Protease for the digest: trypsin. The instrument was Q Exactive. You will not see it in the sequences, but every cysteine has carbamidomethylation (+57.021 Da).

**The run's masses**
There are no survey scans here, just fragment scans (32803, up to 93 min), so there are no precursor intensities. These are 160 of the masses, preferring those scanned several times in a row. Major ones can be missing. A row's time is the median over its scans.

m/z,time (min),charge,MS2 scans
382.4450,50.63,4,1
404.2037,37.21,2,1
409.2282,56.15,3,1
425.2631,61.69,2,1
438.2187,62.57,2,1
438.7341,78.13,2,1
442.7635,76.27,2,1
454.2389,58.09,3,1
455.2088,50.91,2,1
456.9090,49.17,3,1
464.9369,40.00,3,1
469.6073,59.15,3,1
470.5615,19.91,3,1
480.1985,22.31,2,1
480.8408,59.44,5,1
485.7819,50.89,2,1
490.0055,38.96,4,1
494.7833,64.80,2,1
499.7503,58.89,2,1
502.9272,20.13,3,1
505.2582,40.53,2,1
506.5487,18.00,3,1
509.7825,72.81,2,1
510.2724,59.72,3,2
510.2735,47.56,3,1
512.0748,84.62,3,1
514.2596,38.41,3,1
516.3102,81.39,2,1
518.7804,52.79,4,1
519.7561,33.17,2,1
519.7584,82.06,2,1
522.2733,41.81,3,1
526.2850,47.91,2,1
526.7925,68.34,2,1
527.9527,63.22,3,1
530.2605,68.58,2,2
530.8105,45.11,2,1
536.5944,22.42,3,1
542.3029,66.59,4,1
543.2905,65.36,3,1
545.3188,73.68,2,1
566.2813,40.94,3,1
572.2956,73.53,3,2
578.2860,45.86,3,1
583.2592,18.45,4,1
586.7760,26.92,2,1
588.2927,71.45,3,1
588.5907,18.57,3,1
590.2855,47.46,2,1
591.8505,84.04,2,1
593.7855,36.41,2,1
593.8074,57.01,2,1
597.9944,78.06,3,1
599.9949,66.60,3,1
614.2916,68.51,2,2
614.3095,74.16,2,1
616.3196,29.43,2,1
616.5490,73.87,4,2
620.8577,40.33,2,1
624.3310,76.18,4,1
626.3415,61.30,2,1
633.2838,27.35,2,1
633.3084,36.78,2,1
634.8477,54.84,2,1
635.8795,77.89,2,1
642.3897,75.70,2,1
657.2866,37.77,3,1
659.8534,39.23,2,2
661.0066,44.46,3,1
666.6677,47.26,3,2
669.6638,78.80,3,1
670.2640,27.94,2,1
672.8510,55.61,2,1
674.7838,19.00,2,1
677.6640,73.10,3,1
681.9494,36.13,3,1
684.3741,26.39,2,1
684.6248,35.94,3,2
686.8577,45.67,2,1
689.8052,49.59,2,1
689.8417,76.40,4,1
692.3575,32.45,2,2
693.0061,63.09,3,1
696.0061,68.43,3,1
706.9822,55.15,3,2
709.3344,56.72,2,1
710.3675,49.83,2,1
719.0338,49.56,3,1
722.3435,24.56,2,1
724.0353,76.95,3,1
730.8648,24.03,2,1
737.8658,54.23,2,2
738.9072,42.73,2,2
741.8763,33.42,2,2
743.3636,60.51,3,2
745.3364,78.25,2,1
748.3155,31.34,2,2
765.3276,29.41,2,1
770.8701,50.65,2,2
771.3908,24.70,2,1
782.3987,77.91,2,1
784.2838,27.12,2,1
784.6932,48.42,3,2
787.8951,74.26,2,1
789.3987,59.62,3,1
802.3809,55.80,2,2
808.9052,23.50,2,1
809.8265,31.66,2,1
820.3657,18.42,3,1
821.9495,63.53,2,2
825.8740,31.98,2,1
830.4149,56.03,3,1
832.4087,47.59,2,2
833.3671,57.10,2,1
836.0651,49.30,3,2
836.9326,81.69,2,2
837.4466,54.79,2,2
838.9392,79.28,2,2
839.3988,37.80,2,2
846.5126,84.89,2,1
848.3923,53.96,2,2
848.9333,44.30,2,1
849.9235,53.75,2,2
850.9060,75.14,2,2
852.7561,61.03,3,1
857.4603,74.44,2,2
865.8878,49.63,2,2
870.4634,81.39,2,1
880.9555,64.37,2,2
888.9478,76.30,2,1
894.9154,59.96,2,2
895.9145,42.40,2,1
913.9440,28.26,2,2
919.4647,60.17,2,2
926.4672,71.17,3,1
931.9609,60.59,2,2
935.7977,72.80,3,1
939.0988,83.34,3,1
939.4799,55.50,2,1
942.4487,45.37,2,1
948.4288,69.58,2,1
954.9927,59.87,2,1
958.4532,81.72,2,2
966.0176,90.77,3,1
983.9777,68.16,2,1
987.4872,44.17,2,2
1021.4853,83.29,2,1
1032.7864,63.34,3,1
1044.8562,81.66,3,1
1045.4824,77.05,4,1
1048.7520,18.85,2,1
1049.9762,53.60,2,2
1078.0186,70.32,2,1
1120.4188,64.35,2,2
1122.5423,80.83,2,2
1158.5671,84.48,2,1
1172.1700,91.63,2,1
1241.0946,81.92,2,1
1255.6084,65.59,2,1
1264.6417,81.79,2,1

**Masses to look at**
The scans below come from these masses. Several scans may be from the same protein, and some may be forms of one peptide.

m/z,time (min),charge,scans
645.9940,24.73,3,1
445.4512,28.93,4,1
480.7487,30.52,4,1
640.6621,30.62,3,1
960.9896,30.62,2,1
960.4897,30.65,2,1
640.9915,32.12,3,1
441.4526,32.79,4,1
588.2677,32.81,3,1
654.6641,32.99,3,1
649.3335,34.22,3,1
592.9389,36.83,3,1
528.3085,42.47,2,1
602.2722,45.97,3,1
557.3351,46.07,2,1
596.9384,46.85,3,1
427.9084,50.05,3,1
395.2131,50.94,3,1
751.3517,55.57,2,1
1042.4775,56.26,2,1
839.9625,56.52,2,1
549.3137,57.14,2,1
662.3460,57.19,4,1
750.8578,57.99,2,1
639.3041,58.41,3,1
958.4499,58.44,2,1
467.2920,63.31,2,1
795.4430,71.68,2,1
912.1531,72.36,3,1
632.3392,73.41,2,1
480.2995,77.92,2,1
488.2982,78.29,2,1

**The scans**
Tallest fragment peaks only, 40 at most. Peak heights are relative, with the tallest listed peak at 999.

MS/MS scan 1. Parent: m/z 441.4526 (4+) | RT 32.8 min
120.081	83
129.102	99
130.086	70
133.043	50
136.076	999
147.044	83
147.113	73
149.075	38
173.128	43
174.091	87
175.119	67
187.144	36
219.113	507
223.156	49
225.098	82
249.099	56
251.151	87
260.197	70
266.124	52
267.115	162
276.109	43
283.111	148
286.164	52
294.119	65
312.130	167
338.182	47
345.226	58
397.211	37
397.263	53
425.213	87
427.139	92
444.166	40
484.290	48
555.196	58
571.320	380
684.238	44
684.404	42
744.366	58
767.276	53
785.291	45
Assignments: y1 147.113 | y2 260.197 | y4 484.290 | y5 571.320 | y5++ 286.164 | y6 684.404 | y1-H2O 129.102 | y1-NH3 130.086 | a2 267.115 | internal HL-CO 223.156 | internal SH 225.098 | internal HL 251.151 | internal HQ 266.124 | internal SSH-H2O 294.119 | internal SSH 312.130 | internal SHL 338.182 | internal ISSH 425.213 | internal CEH 427.139 | internal CEHQ 555.196 | imm(C(cam)) 133.043 | imm(Y) 136.076
Proposed sequence: YMCEHQETISSHLK [90%]

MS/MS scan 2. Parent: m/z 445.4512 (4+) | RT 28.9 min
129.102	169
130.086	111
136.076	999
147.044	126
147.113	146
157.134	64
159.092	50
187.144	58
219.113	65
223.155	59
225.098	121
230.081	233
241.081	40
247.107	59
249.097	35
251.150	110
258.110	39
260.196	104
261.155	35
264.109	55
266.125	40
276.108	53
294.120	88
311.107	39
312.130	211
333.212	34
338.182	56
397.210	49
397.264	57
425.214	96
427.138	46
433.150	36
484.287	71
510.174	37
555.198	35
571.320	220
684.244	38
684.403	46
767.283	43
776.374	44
Relative to scan 1, the neutral mass is about 15.99 Da heavier. Shared peaks include that scan's y1, y2, y4, y5 and y6.
Assignments: y1 147.113 | y2 260.196 | y4 484.287 | y5 571.320 | y6 684.403 | b2 311.107 | b6++ 433.150 | y1-H2O 129.102 | y1-NH3 130.086 | b2-CH4SO 247.107 | internal HL-CO 223.155 | internal SH 225.098 | internal HL 251.150 | internal QE 258.110 | internal HQ 266.125 | internal SSH-H2O 294.120 | internal SSH 312.130 | internal SHL 338.182 | internal ISSH 425.214 | internal CEH 427.138 | internal CEHQ 555.198 | imm(Y) 136.076
Proposed sequence: YM[+15.9949]CEHQETISSHLK [99%]

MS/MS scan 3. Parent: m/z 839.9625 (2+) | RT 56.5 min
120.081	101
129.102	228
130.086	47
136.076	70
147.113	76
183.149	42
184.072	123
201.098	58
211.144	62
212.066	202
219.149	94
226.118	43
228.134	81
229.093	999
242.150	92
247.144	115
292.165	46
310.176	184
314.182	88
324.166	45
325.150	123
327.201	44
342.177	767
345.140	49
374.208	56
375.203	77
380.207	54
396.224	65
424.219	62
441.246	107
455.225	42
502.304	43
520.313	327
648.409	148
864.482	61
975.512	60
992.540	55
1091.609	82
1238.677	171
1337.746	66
Assignments: y1 147.113 | y2 310.176 | y4 520.313 | y5 648.409 | y7 864.482 | y8 992.540 | y9 1091.609 | y10 1238.677 | y11 1337.746 | b2 229.093 | b3 342.177 | b4 441.246 | y1-H2O 129.102 | y1-NH3 130.086 | y2-H2O 292.165 | y4-H2O 502.304 | y8-NH3 975.512 | b2-NH3 212.066 | b3-H2O 324.166 | b3-NH3 325.150 | b4-NH3 424.219 | a2 201.098 | a3 314.182 | internal PI-CO 183.149 | internal PI 211.144 | internal VF-CO 219.149 | internal NL 228.134 | internal VF 247.144 | internal NLV 327.201 | internal QTD 345.140 | internal PIY 374.208 | internal FVQ 375.203 | imm(F) 120.081 | imm(Y) 136.076
Proposed sequence: NNLVFVQTDKPIYK [99%]

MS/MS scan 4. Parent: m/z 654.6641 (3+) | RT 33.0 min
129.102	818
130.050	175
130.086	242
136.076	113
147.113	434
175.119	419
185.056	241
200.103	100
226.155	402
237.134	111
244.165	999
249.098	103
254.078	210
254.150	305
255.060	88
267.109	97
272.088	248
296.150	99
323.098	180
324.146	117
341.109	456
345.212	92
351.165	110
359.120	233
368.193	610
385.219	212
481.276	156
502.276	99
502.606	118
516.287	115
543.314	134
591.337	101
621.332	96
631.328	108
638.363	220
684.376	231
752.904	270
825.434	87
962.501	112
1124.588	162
Assignments: y1 147.113 | y2 244.165 | y3 345.212 | y5 543.314 | y10++ 591.337 | y11++ 684.376 | y12++ 752.904 | b2 272.088 | b3 359.120 | y1-H2O 129.102 | y1-NH3 130.086 | y2-H2O 226.155 | b2-H2O 254.078 | b2-NH3 255.060 | b3-H2O 341.109 | a1 130.050 | internal VH 237.134 | internal HW-CO 296.150 | internal HW 324.146
Proposed sequence: [+42.0106]-DNSVHWERPQKPTTPK [90%]

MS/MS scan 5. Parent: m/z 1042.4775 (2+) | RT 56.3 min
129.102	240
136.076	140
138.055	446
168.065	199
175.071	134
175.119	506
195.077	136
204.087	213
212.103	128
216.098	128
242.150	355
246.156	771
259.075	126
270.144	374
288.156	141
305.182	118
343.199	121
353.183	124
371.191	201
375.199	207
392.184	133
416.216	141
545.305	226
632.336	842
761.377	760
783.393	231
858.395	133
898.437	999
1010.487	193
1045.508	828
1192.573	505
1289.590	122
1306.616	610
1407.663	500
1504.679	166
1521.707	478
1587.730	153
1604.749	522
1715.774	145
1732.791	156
Assignments: y1 175.119 | y2 246.156 | y3 375.199 | y5 545.305 | y6 632.336 | y7 761.377 | y8 898.437 | y9 1045.508 | y10 1192.573 | y11 1306.616 | y12 1407.663 | y13 1521.707 | b2 175.071 | b3 288.156 | b4 416.216 | y11-NH3 1289.590 | y13-NH3 1504.679 | y14-CH4SO 1604.749 | b3-H2O 270.144 | internal NT 216.098 | internal IQ 242.150 | internal GLEA 371.191
Proposed sequence: SSIQM[+15.9949]NTNFFHESGLEAR [99%]

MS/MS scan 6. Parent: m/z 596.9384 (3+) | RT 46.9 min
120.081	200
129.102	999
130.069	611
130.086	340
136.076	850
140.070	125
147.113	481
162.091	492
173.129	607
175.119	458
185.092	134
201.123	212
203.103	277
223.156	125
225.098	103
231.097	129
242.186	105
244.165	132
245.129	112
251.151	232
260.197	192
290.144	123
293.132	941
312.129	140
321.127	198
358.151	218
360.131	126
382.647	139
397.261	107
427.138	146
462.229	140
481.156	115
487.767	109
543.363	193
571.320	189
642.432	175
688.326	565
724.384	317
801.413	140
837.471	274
Assignments: y1 147.113 | y2 260.197 | y5 571.320 | b2 321.127 | b3 481.156 | y1-H2O 129.102 | y1-NH3 130.086 | y2-H2O 242.186 | a1 162.091 | a2 293.132 | internal SSH 312.129 | internal CEH 427.138 | imm(Y) 136.076
Proposed sequence: [+26.0157]-YMCEHQETISSHLK [35%]

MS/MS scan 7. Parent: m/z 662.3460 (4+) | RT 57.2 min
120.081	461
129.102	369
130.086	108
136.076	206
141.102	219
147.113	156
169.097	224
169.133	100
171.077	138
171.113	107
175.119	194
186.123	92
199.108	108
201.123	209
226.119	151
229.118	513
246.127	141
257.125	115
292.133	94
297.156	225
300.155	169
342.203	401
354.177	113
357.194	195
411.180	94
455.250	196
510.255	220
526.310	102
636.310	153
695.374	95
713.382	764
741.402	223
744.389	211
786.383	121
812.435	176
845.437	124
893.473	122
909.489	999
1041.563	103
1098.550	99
Assignments: y1 175.119 | y4 526.310 | y6 741.402 | y7 812.435 | y8 909.489 | y8++ 455.250 | b3 411.180 | b11++ 636.310 | b9-H2O++ 510.255 | a2 246.127 | internal AQG 257.125 | internal PAQ 297.156 | internal PAQG 354.177 | imm(F) 120.081
Proposed sequence: CLHNKVDLGFSPAQGLPASQTHLR [90%]

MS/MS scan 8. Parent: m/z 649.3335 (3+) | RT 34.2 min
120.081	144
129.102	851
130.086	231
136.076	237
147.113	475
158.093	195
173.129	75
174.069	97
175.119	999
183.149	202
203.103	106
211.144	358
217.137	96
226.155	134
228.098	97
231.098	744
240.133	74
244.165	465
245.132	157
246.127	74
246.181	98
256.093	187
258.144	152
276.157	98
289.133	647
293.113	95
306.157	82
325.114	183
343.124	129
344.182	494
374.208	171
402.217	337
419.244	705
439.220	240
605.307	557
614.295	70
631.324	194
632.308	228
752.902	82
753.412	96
Assignments: y1 147.113 | y2 244.165 | y12++ 752.902 | b2 256.093 | b3 343.124 | y1-H2O 129.102 | y1-NH3 130.086 | y2-H2O 226.155 | b3-H2O 325.114 | a2 228.098
Proposed sequence: [+26.0157]-DNSVHWERPQKPTTPK [40%]

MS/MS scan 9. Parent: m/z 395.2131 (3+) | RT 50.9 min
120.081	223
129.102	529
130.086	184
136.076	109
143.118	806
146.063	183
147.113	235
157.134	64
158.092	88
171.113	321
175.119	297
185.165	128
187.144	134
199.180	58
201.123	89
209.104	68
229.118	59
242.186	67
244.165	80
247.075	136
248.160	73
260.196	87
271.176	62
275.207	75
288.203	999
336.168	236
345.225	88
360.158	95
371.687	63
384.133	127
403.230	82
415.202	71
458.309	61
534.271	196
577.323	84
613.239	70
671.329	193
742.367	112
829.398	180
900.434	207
Assignments: y1 175.119 | y2 288.203 | y3 403.230 | y4 534.271 | y5 671.329 | y5++ 336.168 | y6 742.367 | y6++ 371.687 | y7 829.398 | y7++ 415.202 | y8 900.434 | b2 171.113 | y1-NH3 158.092 | y2-NH3 271.176 | a2 143.118 | internal DL-CO 201.123 | internal AH 209.104 | internal DL 229.118 | internal MD 247.075 | internal MDL 360.158 | internal HMD 384.133
Proposed sequence: LGIASAHMDLR [99%]

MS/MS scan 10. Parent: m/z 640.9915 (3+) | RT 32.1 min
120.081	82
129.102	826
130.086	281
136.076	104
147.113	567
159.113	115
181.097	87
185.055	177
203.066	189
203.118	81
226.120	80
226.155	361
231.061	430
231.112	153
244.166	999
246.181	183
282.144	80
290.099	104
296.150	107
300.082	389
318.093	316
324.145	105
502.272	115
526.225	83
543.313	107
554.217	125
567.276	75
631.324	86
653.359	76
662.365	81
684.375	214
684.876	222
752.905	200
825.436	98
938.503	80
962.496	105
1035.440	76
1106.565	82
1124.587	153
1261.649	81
Against scan 4, the neutral mass is about 41.02 Da lighter. Recurring here: that scan's y1, y2, y5, y11++ and y12++. Shifted by that mass: scan 4's b3 to 318.093.
Assignments: y1 147.113 | y2 244.166 | y5 543.313 | y11++ 684.375 | y12++ 752.905 | b2 231.061 | b3 318.093 | b5 554.217 | y1-H2O 129.102 | y1-NH3 130.086 | y2-H2O 226.155 | b3-H2O 300.082 | a2 203.066 | a3 290.099 | a5 526.225 | internal PQ 226.120 | internal HW-CO 296.150 | internal HW 324.145 | internal PQKPTT 653.359 | y11++ isotope 684.876
Proposed sequence: DN[+0.9840]SVHWERPQKPTTPK [90%]

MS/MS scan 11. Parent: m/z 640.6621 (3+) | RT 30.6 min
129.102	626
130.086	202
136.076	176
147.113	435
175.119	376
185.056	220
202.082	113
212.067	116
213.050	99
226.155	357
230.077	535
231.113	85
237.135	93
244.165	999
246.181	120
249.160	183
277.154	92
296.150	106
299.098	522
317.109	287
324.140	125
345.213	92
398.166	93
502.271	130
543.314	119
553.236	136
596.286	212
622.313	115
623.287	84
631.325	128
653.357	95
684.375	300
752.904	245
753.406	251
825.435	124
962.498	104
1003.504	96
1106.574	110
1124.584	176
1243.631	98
Against scan 10, the neutral mass is about 0.99 Da lighter. Recurring here: that scan's y1, y2, y5, y11++ and y12++. Moved by the same mass: that scan's b2 to 230.077, b3 to 317.109, b5 to 553.236.
Assignments: y1 147.113 | y2 244.165 | y3 345.213 | y5 543.314 | y11++ 684.375 | y12++ 752.904 | b2 230.077 | b3 317.109 | b5 553.236 | y1-H2O 129.102 | y1-NH3 130.086 | y2-H2O 226.155 | b2-H2O 212.067 | b2-NH3 213.050 | b3-H2O 299.098 | b4-H2O 398.166 | a2 202.082 | internal VH 237.135 | internal PQKPTT 653.357 | y12++ isotope 753.406
Proposed sequence: DNSVHWERPQKPTTPK [99%]

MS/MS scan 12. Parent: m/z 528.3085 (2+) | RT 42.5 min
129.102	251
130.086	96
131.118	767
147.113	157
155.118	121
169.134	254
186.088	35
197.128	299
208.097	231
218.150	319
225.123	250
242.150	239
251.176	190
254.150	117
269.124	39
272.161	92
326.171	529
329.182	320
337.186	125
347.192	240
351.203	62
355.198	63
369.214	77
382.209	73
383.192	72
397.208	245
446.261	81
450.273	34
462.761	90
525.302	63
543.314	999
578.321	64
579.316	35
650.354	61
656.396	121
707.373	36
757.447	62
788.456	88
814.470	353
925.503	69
Assignments: y1 147.113 | y2 218.150 | y3 347.192 | y4 446.261 | y5 543.314 | y5++ 272.161 | y6 656.396 | y7 757.447 | y8 814.470 | b2 242.150 | y1-H2O 129.102 | y1-NH3 130.086 | y3-H2O 329.182 | y5-H2O 525.302 | y9-NH3 925.503 | y9-H2O++ 462.761 | b2-NH3 225.123 | b4-H2O 382.209 | b4-NH3 383.192 | internal PV-CO 169.134 | internal QG 186.088 | internal PV 197.128 | internal PVE 326.171 | internal GTLP 369.214 | internal PVEA 397.208
Proposed sequence: LQGTLPVEAK [99%]

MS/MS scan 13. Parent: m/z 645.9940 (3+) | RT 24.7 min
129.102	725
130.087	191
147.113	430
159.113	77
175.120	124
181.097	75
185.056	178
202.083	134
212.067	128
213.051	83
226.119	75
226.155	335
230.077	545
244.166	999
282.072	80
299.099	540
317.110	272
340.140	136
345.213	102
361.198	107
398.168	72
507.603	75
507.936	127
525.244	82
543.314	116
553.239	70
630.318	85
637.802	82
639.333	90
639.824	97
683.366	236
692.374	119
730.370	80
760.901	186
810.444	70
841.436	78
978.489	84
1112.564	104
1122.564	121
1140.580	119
Relative to scan 11, this peptide measures about 16.00 Da heavier. Recurring here: that scan's b2, b3, b5, y1, y2, y3 and y5. Shifted by that mass, divided by the ion's charge: scan 11's y11++ to 692.374, y12++ to 760.901.
Assignments: y1 147.113 | y2 244.166 | y3 345.213 | y5 543.314 | y11++ 692.374 | y12++ 760.901 | y13++ 810.444 | b2 230.077 | b3 317.110 | b5 553.239 | y1-H2O 129.102 | y1-NH3 130.087 | y2-H2O 226.155 | y11-H2O++ 683.366 | b2-H2O 212.067 | b2-NH3 213.051 | b3-H2O 299.099 | b4-H2O 398.168 | a2 202.083 | a5 525.244 | internal PQ 226.119 | internal HW[+15.9949] 340.140
Proposed sequence: DNSVHW[+15.9949]ERPQKPTTPK [65%]

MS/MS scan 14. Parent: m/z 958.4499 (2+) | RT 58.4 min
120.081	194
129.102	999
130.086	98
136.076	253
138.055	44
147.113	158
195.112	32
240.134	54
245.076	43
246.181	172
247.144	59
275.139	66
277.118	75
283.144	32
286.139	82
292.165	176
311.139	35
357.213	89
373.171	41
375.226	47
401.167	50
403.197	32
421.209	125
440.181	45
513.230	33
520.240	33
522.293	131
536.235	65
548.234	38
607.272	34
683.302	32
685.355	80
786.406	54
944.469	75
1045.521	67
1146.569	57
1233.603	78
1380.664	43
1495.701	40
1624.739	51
Assignments: y1 147.113 | y2 246.181 | y3 375.226 | y4 522.293 | y5 685.355 | y6 786.406 | y8 944.469 | y9 1045.521 | y10 1146.569 | y11 1233.603 | y12 1380.664 | y13 1495.701 | y14 1624.739 | b2 292.165 | b3 421.209 | b4 536.235 | b5 683.302 | y1-H2O 129.102 | y1-NH3 130.086 | y3-H2O 357.213 | b2-NH3 275.139 | b3-H2O 403.197 | b11-H2O++ 607.272 | internal ED 245.076 | internal FE 277.118 | internal YF-CO 283.144 | internal YF 311.139 | internal KED 373.171 | internal YFE 440.181 | internal KEDF 520.240 | imm(F) 120.081 | imm(Y) 136.076
Proposed sequence: YKEDFSTTGTTYFEVK [99%]

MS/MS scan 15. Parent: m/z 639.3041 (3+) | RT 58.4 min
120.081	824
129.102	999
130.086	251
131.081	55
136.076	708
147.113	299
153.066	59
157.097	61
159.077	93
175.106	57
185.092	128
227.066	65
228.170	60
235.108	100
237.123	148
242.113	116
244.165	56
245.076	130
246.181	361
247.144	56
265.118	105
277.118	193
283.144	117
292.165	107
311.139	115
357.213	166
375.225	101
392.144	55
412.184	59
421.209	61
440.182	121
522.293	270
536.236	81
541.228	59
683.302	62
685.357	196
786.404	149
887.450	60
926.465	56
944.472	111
The same neutral mass as scan 14, at another charge and at about the same time. The peaks in common include scan 14's b5, y1, y2, y3, y4, y5, y6 and y8.
Assignments: y1 147.113 | y2 246.181 | y3 375.225 | y4 522.293 | y5 685.357 | y6 786.404 | y7 887.450 | y8 944.472 | b2 292.165 | b3 421.209 | b4 536.236 | b5 683.302 | y1-H2O 129.102 | y1-NH3 130.086 | y2-H2O 228.170 | y3-H2O 357.213 | y8-H2O 926.465 | internal TG-CO 131.081 | internal TG 159.077 | internal ED-H2O 227.066 | internal FS 235.108 | internal TY-CO 237.123 | internal ED 245.076 | internal TY 265.118 | internal FE 277.118 | internal YF-CO 283.144 | internal YF 311.139 | internal EDF 392.144 | internal TYF 412.184 | internal YFE 440.182 | internal TYFE 541.228 | imm(F) 120.081 | imm(Y) 136.076
Proposed sequence: YKEDFSTTGTTYFEVK [99%]

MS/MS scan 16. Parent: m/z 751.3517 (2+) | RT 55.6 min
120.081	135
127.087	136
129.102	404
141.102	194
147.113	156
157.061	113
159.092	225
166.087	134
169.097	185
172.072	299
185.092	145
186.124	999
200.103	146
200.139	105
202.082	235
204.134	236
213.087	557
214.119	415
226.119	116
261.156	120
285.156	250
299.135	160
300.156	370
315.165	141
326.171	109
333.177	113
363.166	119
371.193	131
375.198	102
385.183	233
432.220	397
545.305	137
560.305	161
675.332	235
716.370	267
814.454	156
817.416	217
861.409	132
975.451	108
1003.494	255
Assignments: y1 147.113 | y2 204.134 | y3 333.177 | y5 560.305 | y6 675.332 | y7 861.409 | y8 975.451 | b2 202.082 | b3 299.135 | y1-H2O 129.102 | y2-H2O 186.124 | y3-H2O 315.165 | internal LEG 300.156 | internal PDI 326.171 | imm(W) 159.092
Proposed sequence: SNPDINWN[+0.9840]NLEGK [95%]

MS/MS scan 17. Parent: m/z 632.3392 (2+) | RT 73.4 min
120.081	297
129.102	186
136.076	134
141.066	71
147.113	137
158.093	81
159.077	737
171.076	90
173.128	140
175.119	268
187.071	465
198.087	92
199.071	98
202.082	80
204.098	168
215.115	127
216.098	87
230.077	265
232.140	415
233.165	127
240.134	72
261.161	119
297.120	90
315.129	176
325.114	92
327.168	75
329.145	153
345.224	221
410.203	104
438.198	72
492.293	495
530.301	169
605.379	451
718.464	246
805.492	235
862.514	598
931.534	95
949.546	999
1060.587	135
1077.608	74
Assignments: y1 175.119 | y2 232.140 | y3 345.224 | y4 492.293 | y5 605.379 | y6 718.464 | y7 805.492 | y8 862.514 | y9 949.546 | y10 1077.608 | b2 187.071 | b3 315.129 | y1-NH3 158.093 | y2-NH3 215.115 | y9-H2O 931.534 | y10-NH3 1060.587 | y10-H2O++ 530.301 | b3-H2O 297.120 | a2 159.077 | internal QS-H2O 198.087 | internal QS 216.098 | internal LF-CO 233.165 | internal LF 261.161 | imm(F) 120.081
Proposed sequence: DAQSGSLLFIGR [99%]

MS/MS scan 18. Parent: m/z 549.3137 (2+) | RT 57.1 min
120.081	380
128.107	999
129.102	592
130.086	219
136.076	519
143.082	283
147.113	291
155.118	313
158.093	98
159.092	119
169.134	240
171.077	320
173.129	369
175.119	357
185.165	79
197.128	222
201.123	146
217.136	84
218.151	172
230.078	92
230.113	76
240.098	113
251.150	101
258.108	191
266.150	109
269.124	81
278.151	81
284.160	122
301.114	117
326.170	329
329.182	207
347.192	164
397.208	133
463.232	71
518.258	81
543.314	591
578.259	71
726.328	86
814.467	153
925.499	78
Compared with scan 12, the neutral mass is about 42.01 Da heavier. Recurring here: that scan's y1, y2, y3, y5 and y8. Moved by the same mass: that scan's b2 to 284.160.
Assignments: y1 147.113 | y2 218.151 | y3 347.192 | y5 543.314 | y8 814.467 | b2 284.160 | y1-H2O 129.102 | y1-NH3 130.086 | y2-NH3 201.123 | y3-H2O 329.182 | y9-NH3 925.499 | b2-H2O 266.150 | a1 128.107 | internal PVE 326.170 | internal PVEA 397.208
Proposed sequence: [+42.0106]-LQGTLPVEAK [90%]

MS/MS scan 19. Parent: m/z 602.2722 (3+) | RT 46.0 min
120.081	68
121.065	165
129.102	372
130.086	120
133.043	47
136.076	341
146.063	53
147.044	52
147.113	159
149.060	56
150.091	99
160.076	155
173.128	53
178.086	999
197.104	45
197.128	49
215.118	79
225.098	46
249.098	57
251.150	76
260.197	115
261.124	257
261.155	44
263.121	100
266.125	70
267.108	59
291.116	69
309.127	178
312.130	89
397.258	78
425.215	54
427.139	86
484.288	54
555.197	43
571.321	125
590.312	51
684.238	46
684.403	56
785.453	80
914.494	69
Against scan 1, the neutral mass is about 42.01 Da heavier. The peaks in common include scan 1's y1, y2, y4, y5 and y6.
Assignments: y1 147.113 | y2 260.197 | y3 397.258 | y4 484.288 | y5 571.321 | y6 684.403 | y7 785.453 | y8 914.494 | y10++ 590.312 | y1-H2O 129.102 | y1-NH3 130.086 | a1 178.086 | a2 309.127 | internal SH-CO 197.104 | internal SH 225.098 | internal EH-H2O 249.098 | internal HL 251.150 | internal HQ 266.125 | internal EH 267.108 | internal SSH 312.130 | internal ISSH 425.215 | internal CEH 427.139 | internal CEHQ 555.197 | imm(C(cam)) 133.043 | imm(Y) 136.076
Proposed sequence: [+42.0106]-YMCEHQETISSHLK [85%]

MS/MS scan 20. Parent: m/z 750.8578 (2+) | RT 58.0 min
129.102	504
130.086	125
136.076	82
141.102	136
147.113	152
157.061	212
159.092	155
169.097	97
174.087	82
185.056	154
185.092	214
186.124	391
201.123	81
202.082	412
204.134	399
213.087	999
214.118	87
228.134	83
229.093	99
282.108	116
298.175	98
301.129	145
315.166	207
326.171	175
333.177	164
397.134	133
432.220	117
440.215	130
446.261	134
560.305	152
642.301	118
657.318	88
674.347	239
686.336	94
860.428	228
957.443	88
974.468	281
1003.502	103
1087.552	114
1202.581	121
Against scan 16, the neutral mass is about 0.99 Da lighter. Recurring here: that scan's b2, y1, y2, y3 and y5. Moved by the same mass: that scan's y6 to 674.347, y7 to 860.428, y8 to 974.468.
Assignments: y1 147.113 | y2 204.134 | y3 333.177 | y4 446.261 | y5 560.305 | y6 674.347 | y7 860.428 | y8 974.468 | y9 1087.552 | y10 1202.581 | b2 202.082 | y1-H2O 129.102 | y1-NH3 130.086 | y2-H2O 186.124 | y3-H2O 315.166 | y6-NH3 657.318 | y8-NH3 957.443 | b2-NH3 185.056 | b3-NH3 282.108 | b4-NH3 397.134 | a2 174.087 | internal PD-CO 185.092 | internal PD 213.087 | internal IN 228.134 | internal NN 229.093 | internal NW 301.129 | internal PDI 326.171 | internal NPDI 440.215 | imm(W) 159.092
Proposed sequence: SNPDINWNNLEGK [99%]

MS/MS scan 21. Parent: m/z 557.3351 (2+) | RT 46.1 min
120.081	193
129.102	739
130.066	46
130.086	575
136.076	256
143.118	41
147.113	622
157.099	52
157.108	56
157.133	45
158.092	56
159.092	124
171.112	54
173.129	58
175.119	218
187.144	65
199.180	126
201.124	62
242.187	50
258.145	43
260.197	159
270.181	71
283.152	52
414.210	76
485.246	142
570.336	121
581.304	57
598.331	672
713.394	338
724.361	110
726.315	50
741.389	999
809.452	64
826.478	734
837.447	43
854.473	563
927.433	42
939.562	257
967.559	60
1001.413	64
Assignments: y1 147.113 | y2 260.197 | b3 414.210 | b4 485.246 | b5 598.331 | b6 741.389 | b7 854.473 | b8 967.559 | y1-H2O 129.102 | y1-NH3 130.086 | y2-H2O 242.187 | b5-NH3 581.304 | b6-NH3 724.361 | b7-NH3 837.447 | a5 570.336 | a6 713.394 | a7 826.478 | a8 939.562
Proposed sequence: RQEALE[+14.0157]LIK [90%]

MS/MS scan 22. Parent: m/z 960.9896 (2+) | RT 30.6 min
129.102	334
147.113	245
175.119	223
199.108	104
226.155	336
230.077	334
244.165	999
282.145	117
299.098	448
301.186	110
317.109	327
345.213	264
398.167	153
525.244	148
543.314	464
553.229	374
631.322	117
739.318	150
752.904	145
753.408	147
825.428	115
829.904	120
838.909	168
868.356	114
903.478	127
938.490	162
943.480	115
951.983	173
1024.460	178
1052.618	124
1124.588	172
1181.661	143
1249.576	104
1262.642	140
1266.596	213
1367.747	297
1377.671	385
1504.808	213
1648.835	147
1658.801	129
Assignments: y1 147.113 | y2 244.165 | y3 345.213 | y5 543.314 | y9 1052.618 | y10 1181.661 | y11 1367.747 | y12 1504.808 | y12++ 752.904 | b2 230.077 | b3 317.109 | b6 739.318 | b7 868.356 | b8 1024.460 | b10 1249.576 | b11 1377.671 | b14++ 838.909 | y1-H2O 129.102 | y2-H2O 226.155 | b3-H2O 299.098 | b4-H2O 398.167 | b14-H2O 1658.801 | b14-H2O++ 829.904 | precursor-NH3++ 951.983 | internal PT 199.108 | y12++ isotope 753.408
Proposed sequence: DNSVHWERPQKPTTPK via the M+1 peak [99%]

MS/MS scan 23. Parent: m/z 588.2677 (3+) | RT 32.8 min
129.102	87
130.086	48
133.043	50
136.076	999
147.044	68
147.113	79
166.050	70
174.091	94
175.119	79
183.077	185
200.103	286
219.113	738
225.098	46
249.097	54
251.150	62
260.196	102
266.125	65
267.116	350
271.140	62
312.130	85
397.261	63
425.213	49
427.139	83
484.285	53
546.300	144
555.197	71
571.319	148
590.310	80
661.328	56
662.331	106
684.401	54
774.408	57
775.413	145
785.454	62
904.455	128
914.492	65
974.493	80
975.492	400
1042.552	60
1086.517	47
Same neutral mass as scan 1, in a different charge state and at about the same time. Shared peaks include that scan's y1, y2, y4, y5 and y6.
Assignments: y1 147.113 | y2 260.196 | y4 484.285 | y5 571.319 | y6 684.401 | y7 785.454 | y8 914.492 | y9 1042.552 | y10++ 590.310 | y1-H2O 129.102 | y1-NH3 130.086 | a2 267.116 | internal SH 225.098 | internal HL 251.150 | internal HQ 266.125 | internal SSH 312.130 | internal ISSH 425.213 | internal CEH 427.139 | internal CEHQ 555.197 | imm(C(cam)) 133.043 | imm(Y) 136.076
Proposed sequence: YMCEHQETISSHLK [99%]

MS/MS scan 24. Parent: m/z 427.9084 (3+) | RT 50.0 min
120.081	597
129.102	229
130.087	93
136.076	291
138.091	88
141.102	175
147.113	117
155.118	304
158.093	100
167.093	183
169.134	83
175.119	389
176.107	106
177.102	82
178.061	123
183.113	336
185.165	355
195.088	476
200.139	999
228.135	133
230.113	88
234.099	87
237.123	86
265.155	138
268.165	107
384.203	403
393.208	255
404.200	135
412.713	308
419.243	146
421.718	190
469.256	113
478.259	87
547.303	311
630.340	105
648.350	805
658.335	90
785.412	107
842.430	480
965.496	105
Assignments: y1 175.119 | y3 419.243 | y4 547.303 | y5 648.350 | y6 785.412 | y6++ 393.208 | y7 842.430 | y7++ 421.718 | y8++ 478.259 | b2 228.135 | y1-NH3 158.093 | y5-H2O 630.340 | y6-H2O++ 384.203 | y7-H2O++ 412.713 | y8-H2O++ 469.256 | a2 200.139 | internal GH-CO 167.093 | internal GH 195.088 | internal TQ 230.113
Proposed sequence: NLVIGHTQMLR [99%]

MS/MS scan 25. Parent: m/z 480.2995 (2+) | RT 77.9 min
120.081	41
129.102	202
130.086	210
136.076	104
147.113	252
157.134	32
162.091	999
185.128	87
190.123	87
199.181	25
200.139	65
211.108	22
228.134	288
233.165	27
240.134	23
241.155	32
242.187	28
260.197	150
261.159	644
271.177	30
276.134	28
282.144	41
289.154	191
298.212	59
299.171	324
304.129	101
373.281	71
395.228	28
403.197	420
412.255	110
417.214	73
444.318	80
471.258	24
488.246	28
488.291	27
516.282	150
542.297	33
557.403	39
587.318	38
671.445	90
Assignments: y1 147.113 | y2 260.197 | y3 373.281 | y4 444.318 | y5 557.403 | y6 671.445 | b2 289.154 | b3 403.197 | b4 516.282 | b5 587.318 | y1-H2O 129.102 | y1-NH3 130.086 | y2-H2O 242.187 | a2 261.159 | internal LA-CO 157.134 | internal LA 185.128 | internal NL-CO 200.139 | internal NL 228.134 | internal LAL 298.212 | internal NLA 299.171 | internal NLAL 412.255 | imm(Y) 136.076
Proposed sequence: [+26.0157]-VYNLALLK [90%]

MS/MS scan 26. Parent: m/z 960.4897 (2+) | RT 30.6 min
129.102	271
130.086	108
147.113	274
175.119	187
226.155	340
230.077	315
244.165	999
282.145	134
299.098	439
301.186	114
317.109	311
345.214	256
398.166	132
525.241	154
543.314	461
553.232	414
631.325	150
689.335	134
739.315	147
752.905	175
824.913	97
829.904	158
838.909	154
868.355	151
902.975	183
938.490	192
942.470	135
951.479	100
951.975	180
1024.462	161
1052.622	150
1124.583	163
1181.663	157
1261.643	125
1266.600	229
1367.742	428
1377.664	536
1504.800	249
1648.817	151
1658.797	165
Same neutral mass as scan 11, in a different charge state and at about the same time. The peaks in common include that scan's b2, b3, b5, y1, y2, y3, y5 and y12++.
Assignments: y1 147.113 | y2 244.165 | y3 345.214 | y5 543.314 | y9 1052.622 | y10 1181.663 | y11 1367.742 | y12 1504.800 | y12++ 752.905 | y15++ 902.975 | b2 230.077 | b3 317.109 | b5 553.232 | b6 739.315 | b7 868.355 | b8 1024.462 | b11 1377.664 | b11++ 689.335 | b14++ 838.909 | y1-H2O 129.102 | y1-NH3 130.086 | y2-H2O 226.155 | b3-H2O 299.098 | b4-H2O 398.166 | b14-H2O 1658.797 | b14-H2O++ 829.904 | a5 525.241 | precursor-H2O++ 951.479 | precursor-NH3++ 951.975
Proposed sequence: DNSVHWERPQKPTTPK [99%]

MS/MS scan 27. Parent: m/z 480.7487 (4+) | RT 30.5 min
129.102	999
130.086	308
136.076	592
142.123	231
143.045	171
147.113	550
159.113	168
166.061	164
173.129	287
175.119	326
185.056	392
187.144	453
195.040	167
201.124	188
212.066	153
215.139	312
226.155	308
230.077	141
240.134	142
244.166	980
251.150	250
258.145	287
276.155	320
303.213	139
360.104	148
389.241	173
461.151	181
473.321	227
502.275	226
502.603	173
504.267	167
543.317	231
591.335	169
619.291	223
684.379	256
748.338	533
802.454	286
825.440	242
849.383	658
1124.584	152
The same neutral mass as scan 26, in a different charge state and at about the same time. Recurring here: that scan's b2, y1, y2 and y5.
Assignments: y1 147.113 | y2 244.166 | y5 543.317 | y10++ 591.335 | y11++ 684.379 | y12+++ 502.275 | y13++ 802.454 | b2 230.077 | y1-H2O 129.102 | y1-NH3 130.086 | y2-H2O 226.155 | b2-H2O 212.066
Proposed sequence: DNSVHWERPQKPTTPK [99%]

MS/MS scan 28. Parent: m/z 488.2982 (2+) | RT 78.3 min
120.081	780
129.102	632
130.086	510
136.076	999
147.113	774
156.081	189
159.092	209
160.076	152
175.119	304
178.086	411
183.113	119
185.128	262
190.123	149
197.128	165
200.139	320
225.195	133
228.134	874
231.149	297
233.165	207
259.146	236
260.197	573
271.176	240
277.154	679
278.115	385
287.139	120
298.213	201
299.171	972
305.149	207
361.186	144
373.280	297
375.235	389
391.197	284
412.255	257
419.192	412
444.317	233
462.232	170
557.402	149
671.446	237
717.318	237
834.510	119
Against scan 25, the neutral mass is about 16.00 Da heavier. Shared peaks include that scan's y1, y2, y3, y4, y5 and y6. Shifted by that mass: that scan's b2 to 305.149, b3 to 419.192.
Assignments: y1 147.113 | y2 260.197 | y3 373.280 | y4 444.317 | y5 557.402 | y6 671.446 | y7 834.510 | b2 305.149 | b3 419.192 | y1-H2O 129.102 | y1-NH3 130.086 | b2-H2O 287.139 | a2 277.154 | a3 391.197 | internal LAL 298.213 | internal NLA 299.171 | internal NLAL 412.255 | internal YNLA 462.232 | imm(Y) 136.076
Proposed sequence: [+42.0106]-VYNLALLK [90%]

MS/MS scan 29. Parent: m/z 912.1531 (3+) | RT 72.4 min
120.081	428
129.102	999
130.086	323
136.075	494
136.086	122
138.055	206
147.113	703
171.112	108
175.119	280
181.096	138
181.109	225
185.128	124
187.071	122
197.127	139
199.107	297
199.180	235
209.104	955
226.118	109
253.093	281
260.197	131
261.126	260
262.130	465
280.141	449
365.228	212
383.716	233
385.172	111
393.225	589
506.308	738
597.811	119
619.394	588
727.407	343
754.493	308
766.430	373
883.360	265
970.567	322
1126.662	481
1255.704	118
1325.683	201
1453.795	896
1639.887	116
Assignments: y1 147.113 | y2 260.197 | y6 754.493 | y8 970.567 | y10 1126.662 | y11 1255.704 | y13 1453.795 | y13++ 727.407 | b2 209.104 | b3 280.141 | b4 393.225 | b5 506.308 | b6 619.394 | b7 766.430 | b7++ 383.716 | y1-H2O 129.102 | y1-NH3 130.086 | b3-H2O 262.130 | a2 181.109 | a4 365.228 | internal PT-CO 171.112 | internal PT-H2O 181.096 | internal AI 185.128 | internal GE 187.071 | internal PT 199.107 | internal PQ 226.118 | internal IM[+15.9949] 261.126 | internal GEPT 385.172
Proposed sequence: HAAILIM[+15.9949]LTDGEPTEGVTDRPQILK [99%]

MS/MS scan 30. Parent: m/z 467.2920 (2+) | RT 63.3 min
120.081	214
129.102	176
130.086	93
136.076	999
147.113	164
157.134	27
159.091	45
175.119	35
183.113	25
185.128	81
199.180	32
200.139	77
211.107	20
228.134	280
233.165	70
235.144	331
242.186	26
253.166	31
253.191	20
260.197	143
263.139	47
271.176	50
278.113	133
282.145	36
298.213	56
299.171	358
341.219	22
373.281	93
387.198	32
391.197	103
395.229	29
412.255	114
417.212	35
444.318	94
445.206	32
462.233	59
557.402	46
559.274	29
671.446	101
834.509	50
Relative to scan 25, this peptide measures about 26.02 Da lighter. Shared peaks include scan 25's y1, y2, y3, y4, y5 and y6. Moved by the same mass: scan 25's b2 to 263.139.
Assignments: y1 147.113 | y2 260.197 | y3 373.281 | y4 444.318 | y5 557.402 | y6 671.446 | y7 834.509 | b2 263.139 | y1-H2O 129.102 | y1-NH3 130.086 | y2-H2O 242.186 | a2 235.144 | internal LA-CO 157.134 | internal LA 185.128 | internal NL-CO 200.139 | internal NL 228.134 | internal YN 278.113 | internal LAL 298.213 | internal NLA 299.171 | internal YNL 391.197 | internal NLAL 412.255 | internal YNLA 462.233 | imm(Y) 136.076
Proposed sequence: VYNLALLK [99%]

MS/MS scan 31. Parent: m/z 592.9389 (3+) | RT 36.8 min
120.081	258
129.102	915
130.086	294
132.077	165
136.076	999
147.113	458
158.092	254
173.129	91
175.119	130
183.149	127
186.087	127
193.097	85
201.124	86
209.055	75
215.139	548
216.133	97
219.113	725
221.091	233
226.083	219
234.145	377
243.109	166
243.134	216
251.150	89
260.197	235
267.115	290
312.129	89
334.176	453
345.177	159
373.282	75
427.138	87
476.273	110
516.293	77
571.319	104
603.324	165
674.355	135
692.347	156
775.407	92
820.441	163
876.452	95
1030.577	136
Assignments: y1 147.113 | y2 260.197 | y5 571.319 | y1-H2O 129.102 | y1-NH3 130.086 | a2 267.115 | internal SSH 312.129 | internal CEH 427.138 | imm(Y) 136.076
Proposed sequence: YMCEHQE[+14.0157]TISSHLK [20%]; or YMCE[+14.0157]HQETISSHLK [15%]

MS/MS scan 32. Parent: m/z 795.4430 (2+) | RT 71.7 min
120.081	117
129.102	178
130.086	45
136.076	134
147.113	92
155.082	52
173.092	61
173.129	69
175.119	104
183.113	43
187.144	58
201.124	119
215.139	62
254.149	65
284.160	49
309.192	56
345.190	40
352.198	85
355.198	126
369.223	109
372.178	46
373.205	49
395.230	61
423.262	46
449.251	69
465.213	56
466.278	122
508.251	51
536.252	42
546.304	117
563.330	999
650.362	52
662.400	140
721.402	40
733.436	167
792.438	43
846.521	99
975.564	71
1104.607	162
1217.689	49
Assignments: y1 175.119 | y3 369.223 | y4 466.278 | y5 563.330 | y6 662.400 | y7 733.436 | y8 846.521 | y9 975.564 | y10 1104.607 | y11 1217.689 | b2 173.092 | b4 373.205 | y3-NH3 352.198 | y4-NH3 449.251 | y5-NH3 546.304 | b2-H2O 155.082 | b3-H2O 254.149 | b4-H2O 355.198 | internal TV-CO 173.129 | internal TV-H2O 183.113 | internal TI-CO 187.144 | internal TV 201.124 | internal TI 215.139 | internal IEE 372.178
Proposed sequence: ATVTIEELAVPPPPR [90%]

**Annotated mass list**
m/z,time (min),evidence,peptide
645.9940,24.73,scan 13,DNSVHW[+15.9949]ERPQKPTTPK (uncertain)
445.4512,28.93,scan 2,YM[+15.9949]CEHQETISSHLK
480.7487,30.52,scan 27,DNSVHWERPQKPTTPK
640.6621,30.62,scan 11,DNSVHWERPQKPTTPK
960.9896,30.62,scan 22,DNSVHWERPQKPTTPK via the M+1 peak
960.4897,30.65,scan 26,DNSVHWERPQKPTTPK
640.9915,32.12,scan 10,DN[+0.9840]SVHWERPQKPTTPK
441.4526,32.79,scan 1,YMCEHQETISSHLK
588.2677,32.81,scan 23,YMCEHQETISSHLK
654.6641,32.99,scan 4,[+42.0106]-DNSVHWERPQKPTTPK
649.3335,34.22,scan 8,[+26.0157]-DNSVHWERPQKPTTPK (only a guess)
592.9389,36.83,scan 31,YMCEHQE[+14.0157]TISSHLK (only a guess)
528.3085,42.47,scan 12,LQGTLPVEAK
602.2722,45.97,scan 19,[+42.0106]-YMCEHQETISSHLK
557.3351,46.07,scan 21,RQEALE[+14.0157]LIK
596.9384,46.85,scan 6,[+26.0157]-YMCEHQETISSHLK (only a guess)
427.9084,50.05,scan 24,NLVIGHTQMLR
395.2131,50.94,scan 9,LGIASAHMDLR
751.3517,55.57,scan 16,SNPDINWN[+0.9840]NLEGK
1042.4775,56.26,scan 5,SSIQM[+15.9949]NTNFFHESGLEAR
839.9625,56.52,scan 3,NNLVFVQTDKPIYK
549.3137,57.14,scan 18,[+42.0106]-LQGTLPVEAK
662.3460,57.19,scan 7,CLHNKVDLGFSPAQGLPASQTHLR
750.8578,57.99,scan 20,SNPDINWNNLEGK
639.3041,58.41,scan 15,YKEDFSTTGTTYFEVK
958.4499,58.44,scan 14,YKEDFSTTGTTYFEVK
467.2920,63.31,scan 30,VYNLALLK
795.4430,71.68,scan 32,ATVTIEELAVPPPPR
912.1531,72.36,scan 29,HAAILIM[+15.9949]LTDGEPTEGVTDRPQILK
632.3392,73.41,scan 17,DAQSGSLLFIGR
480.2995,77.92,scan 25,[+26.0157]-VYNLALLK
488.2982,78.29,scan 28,[+42.0106]-VYNLALLK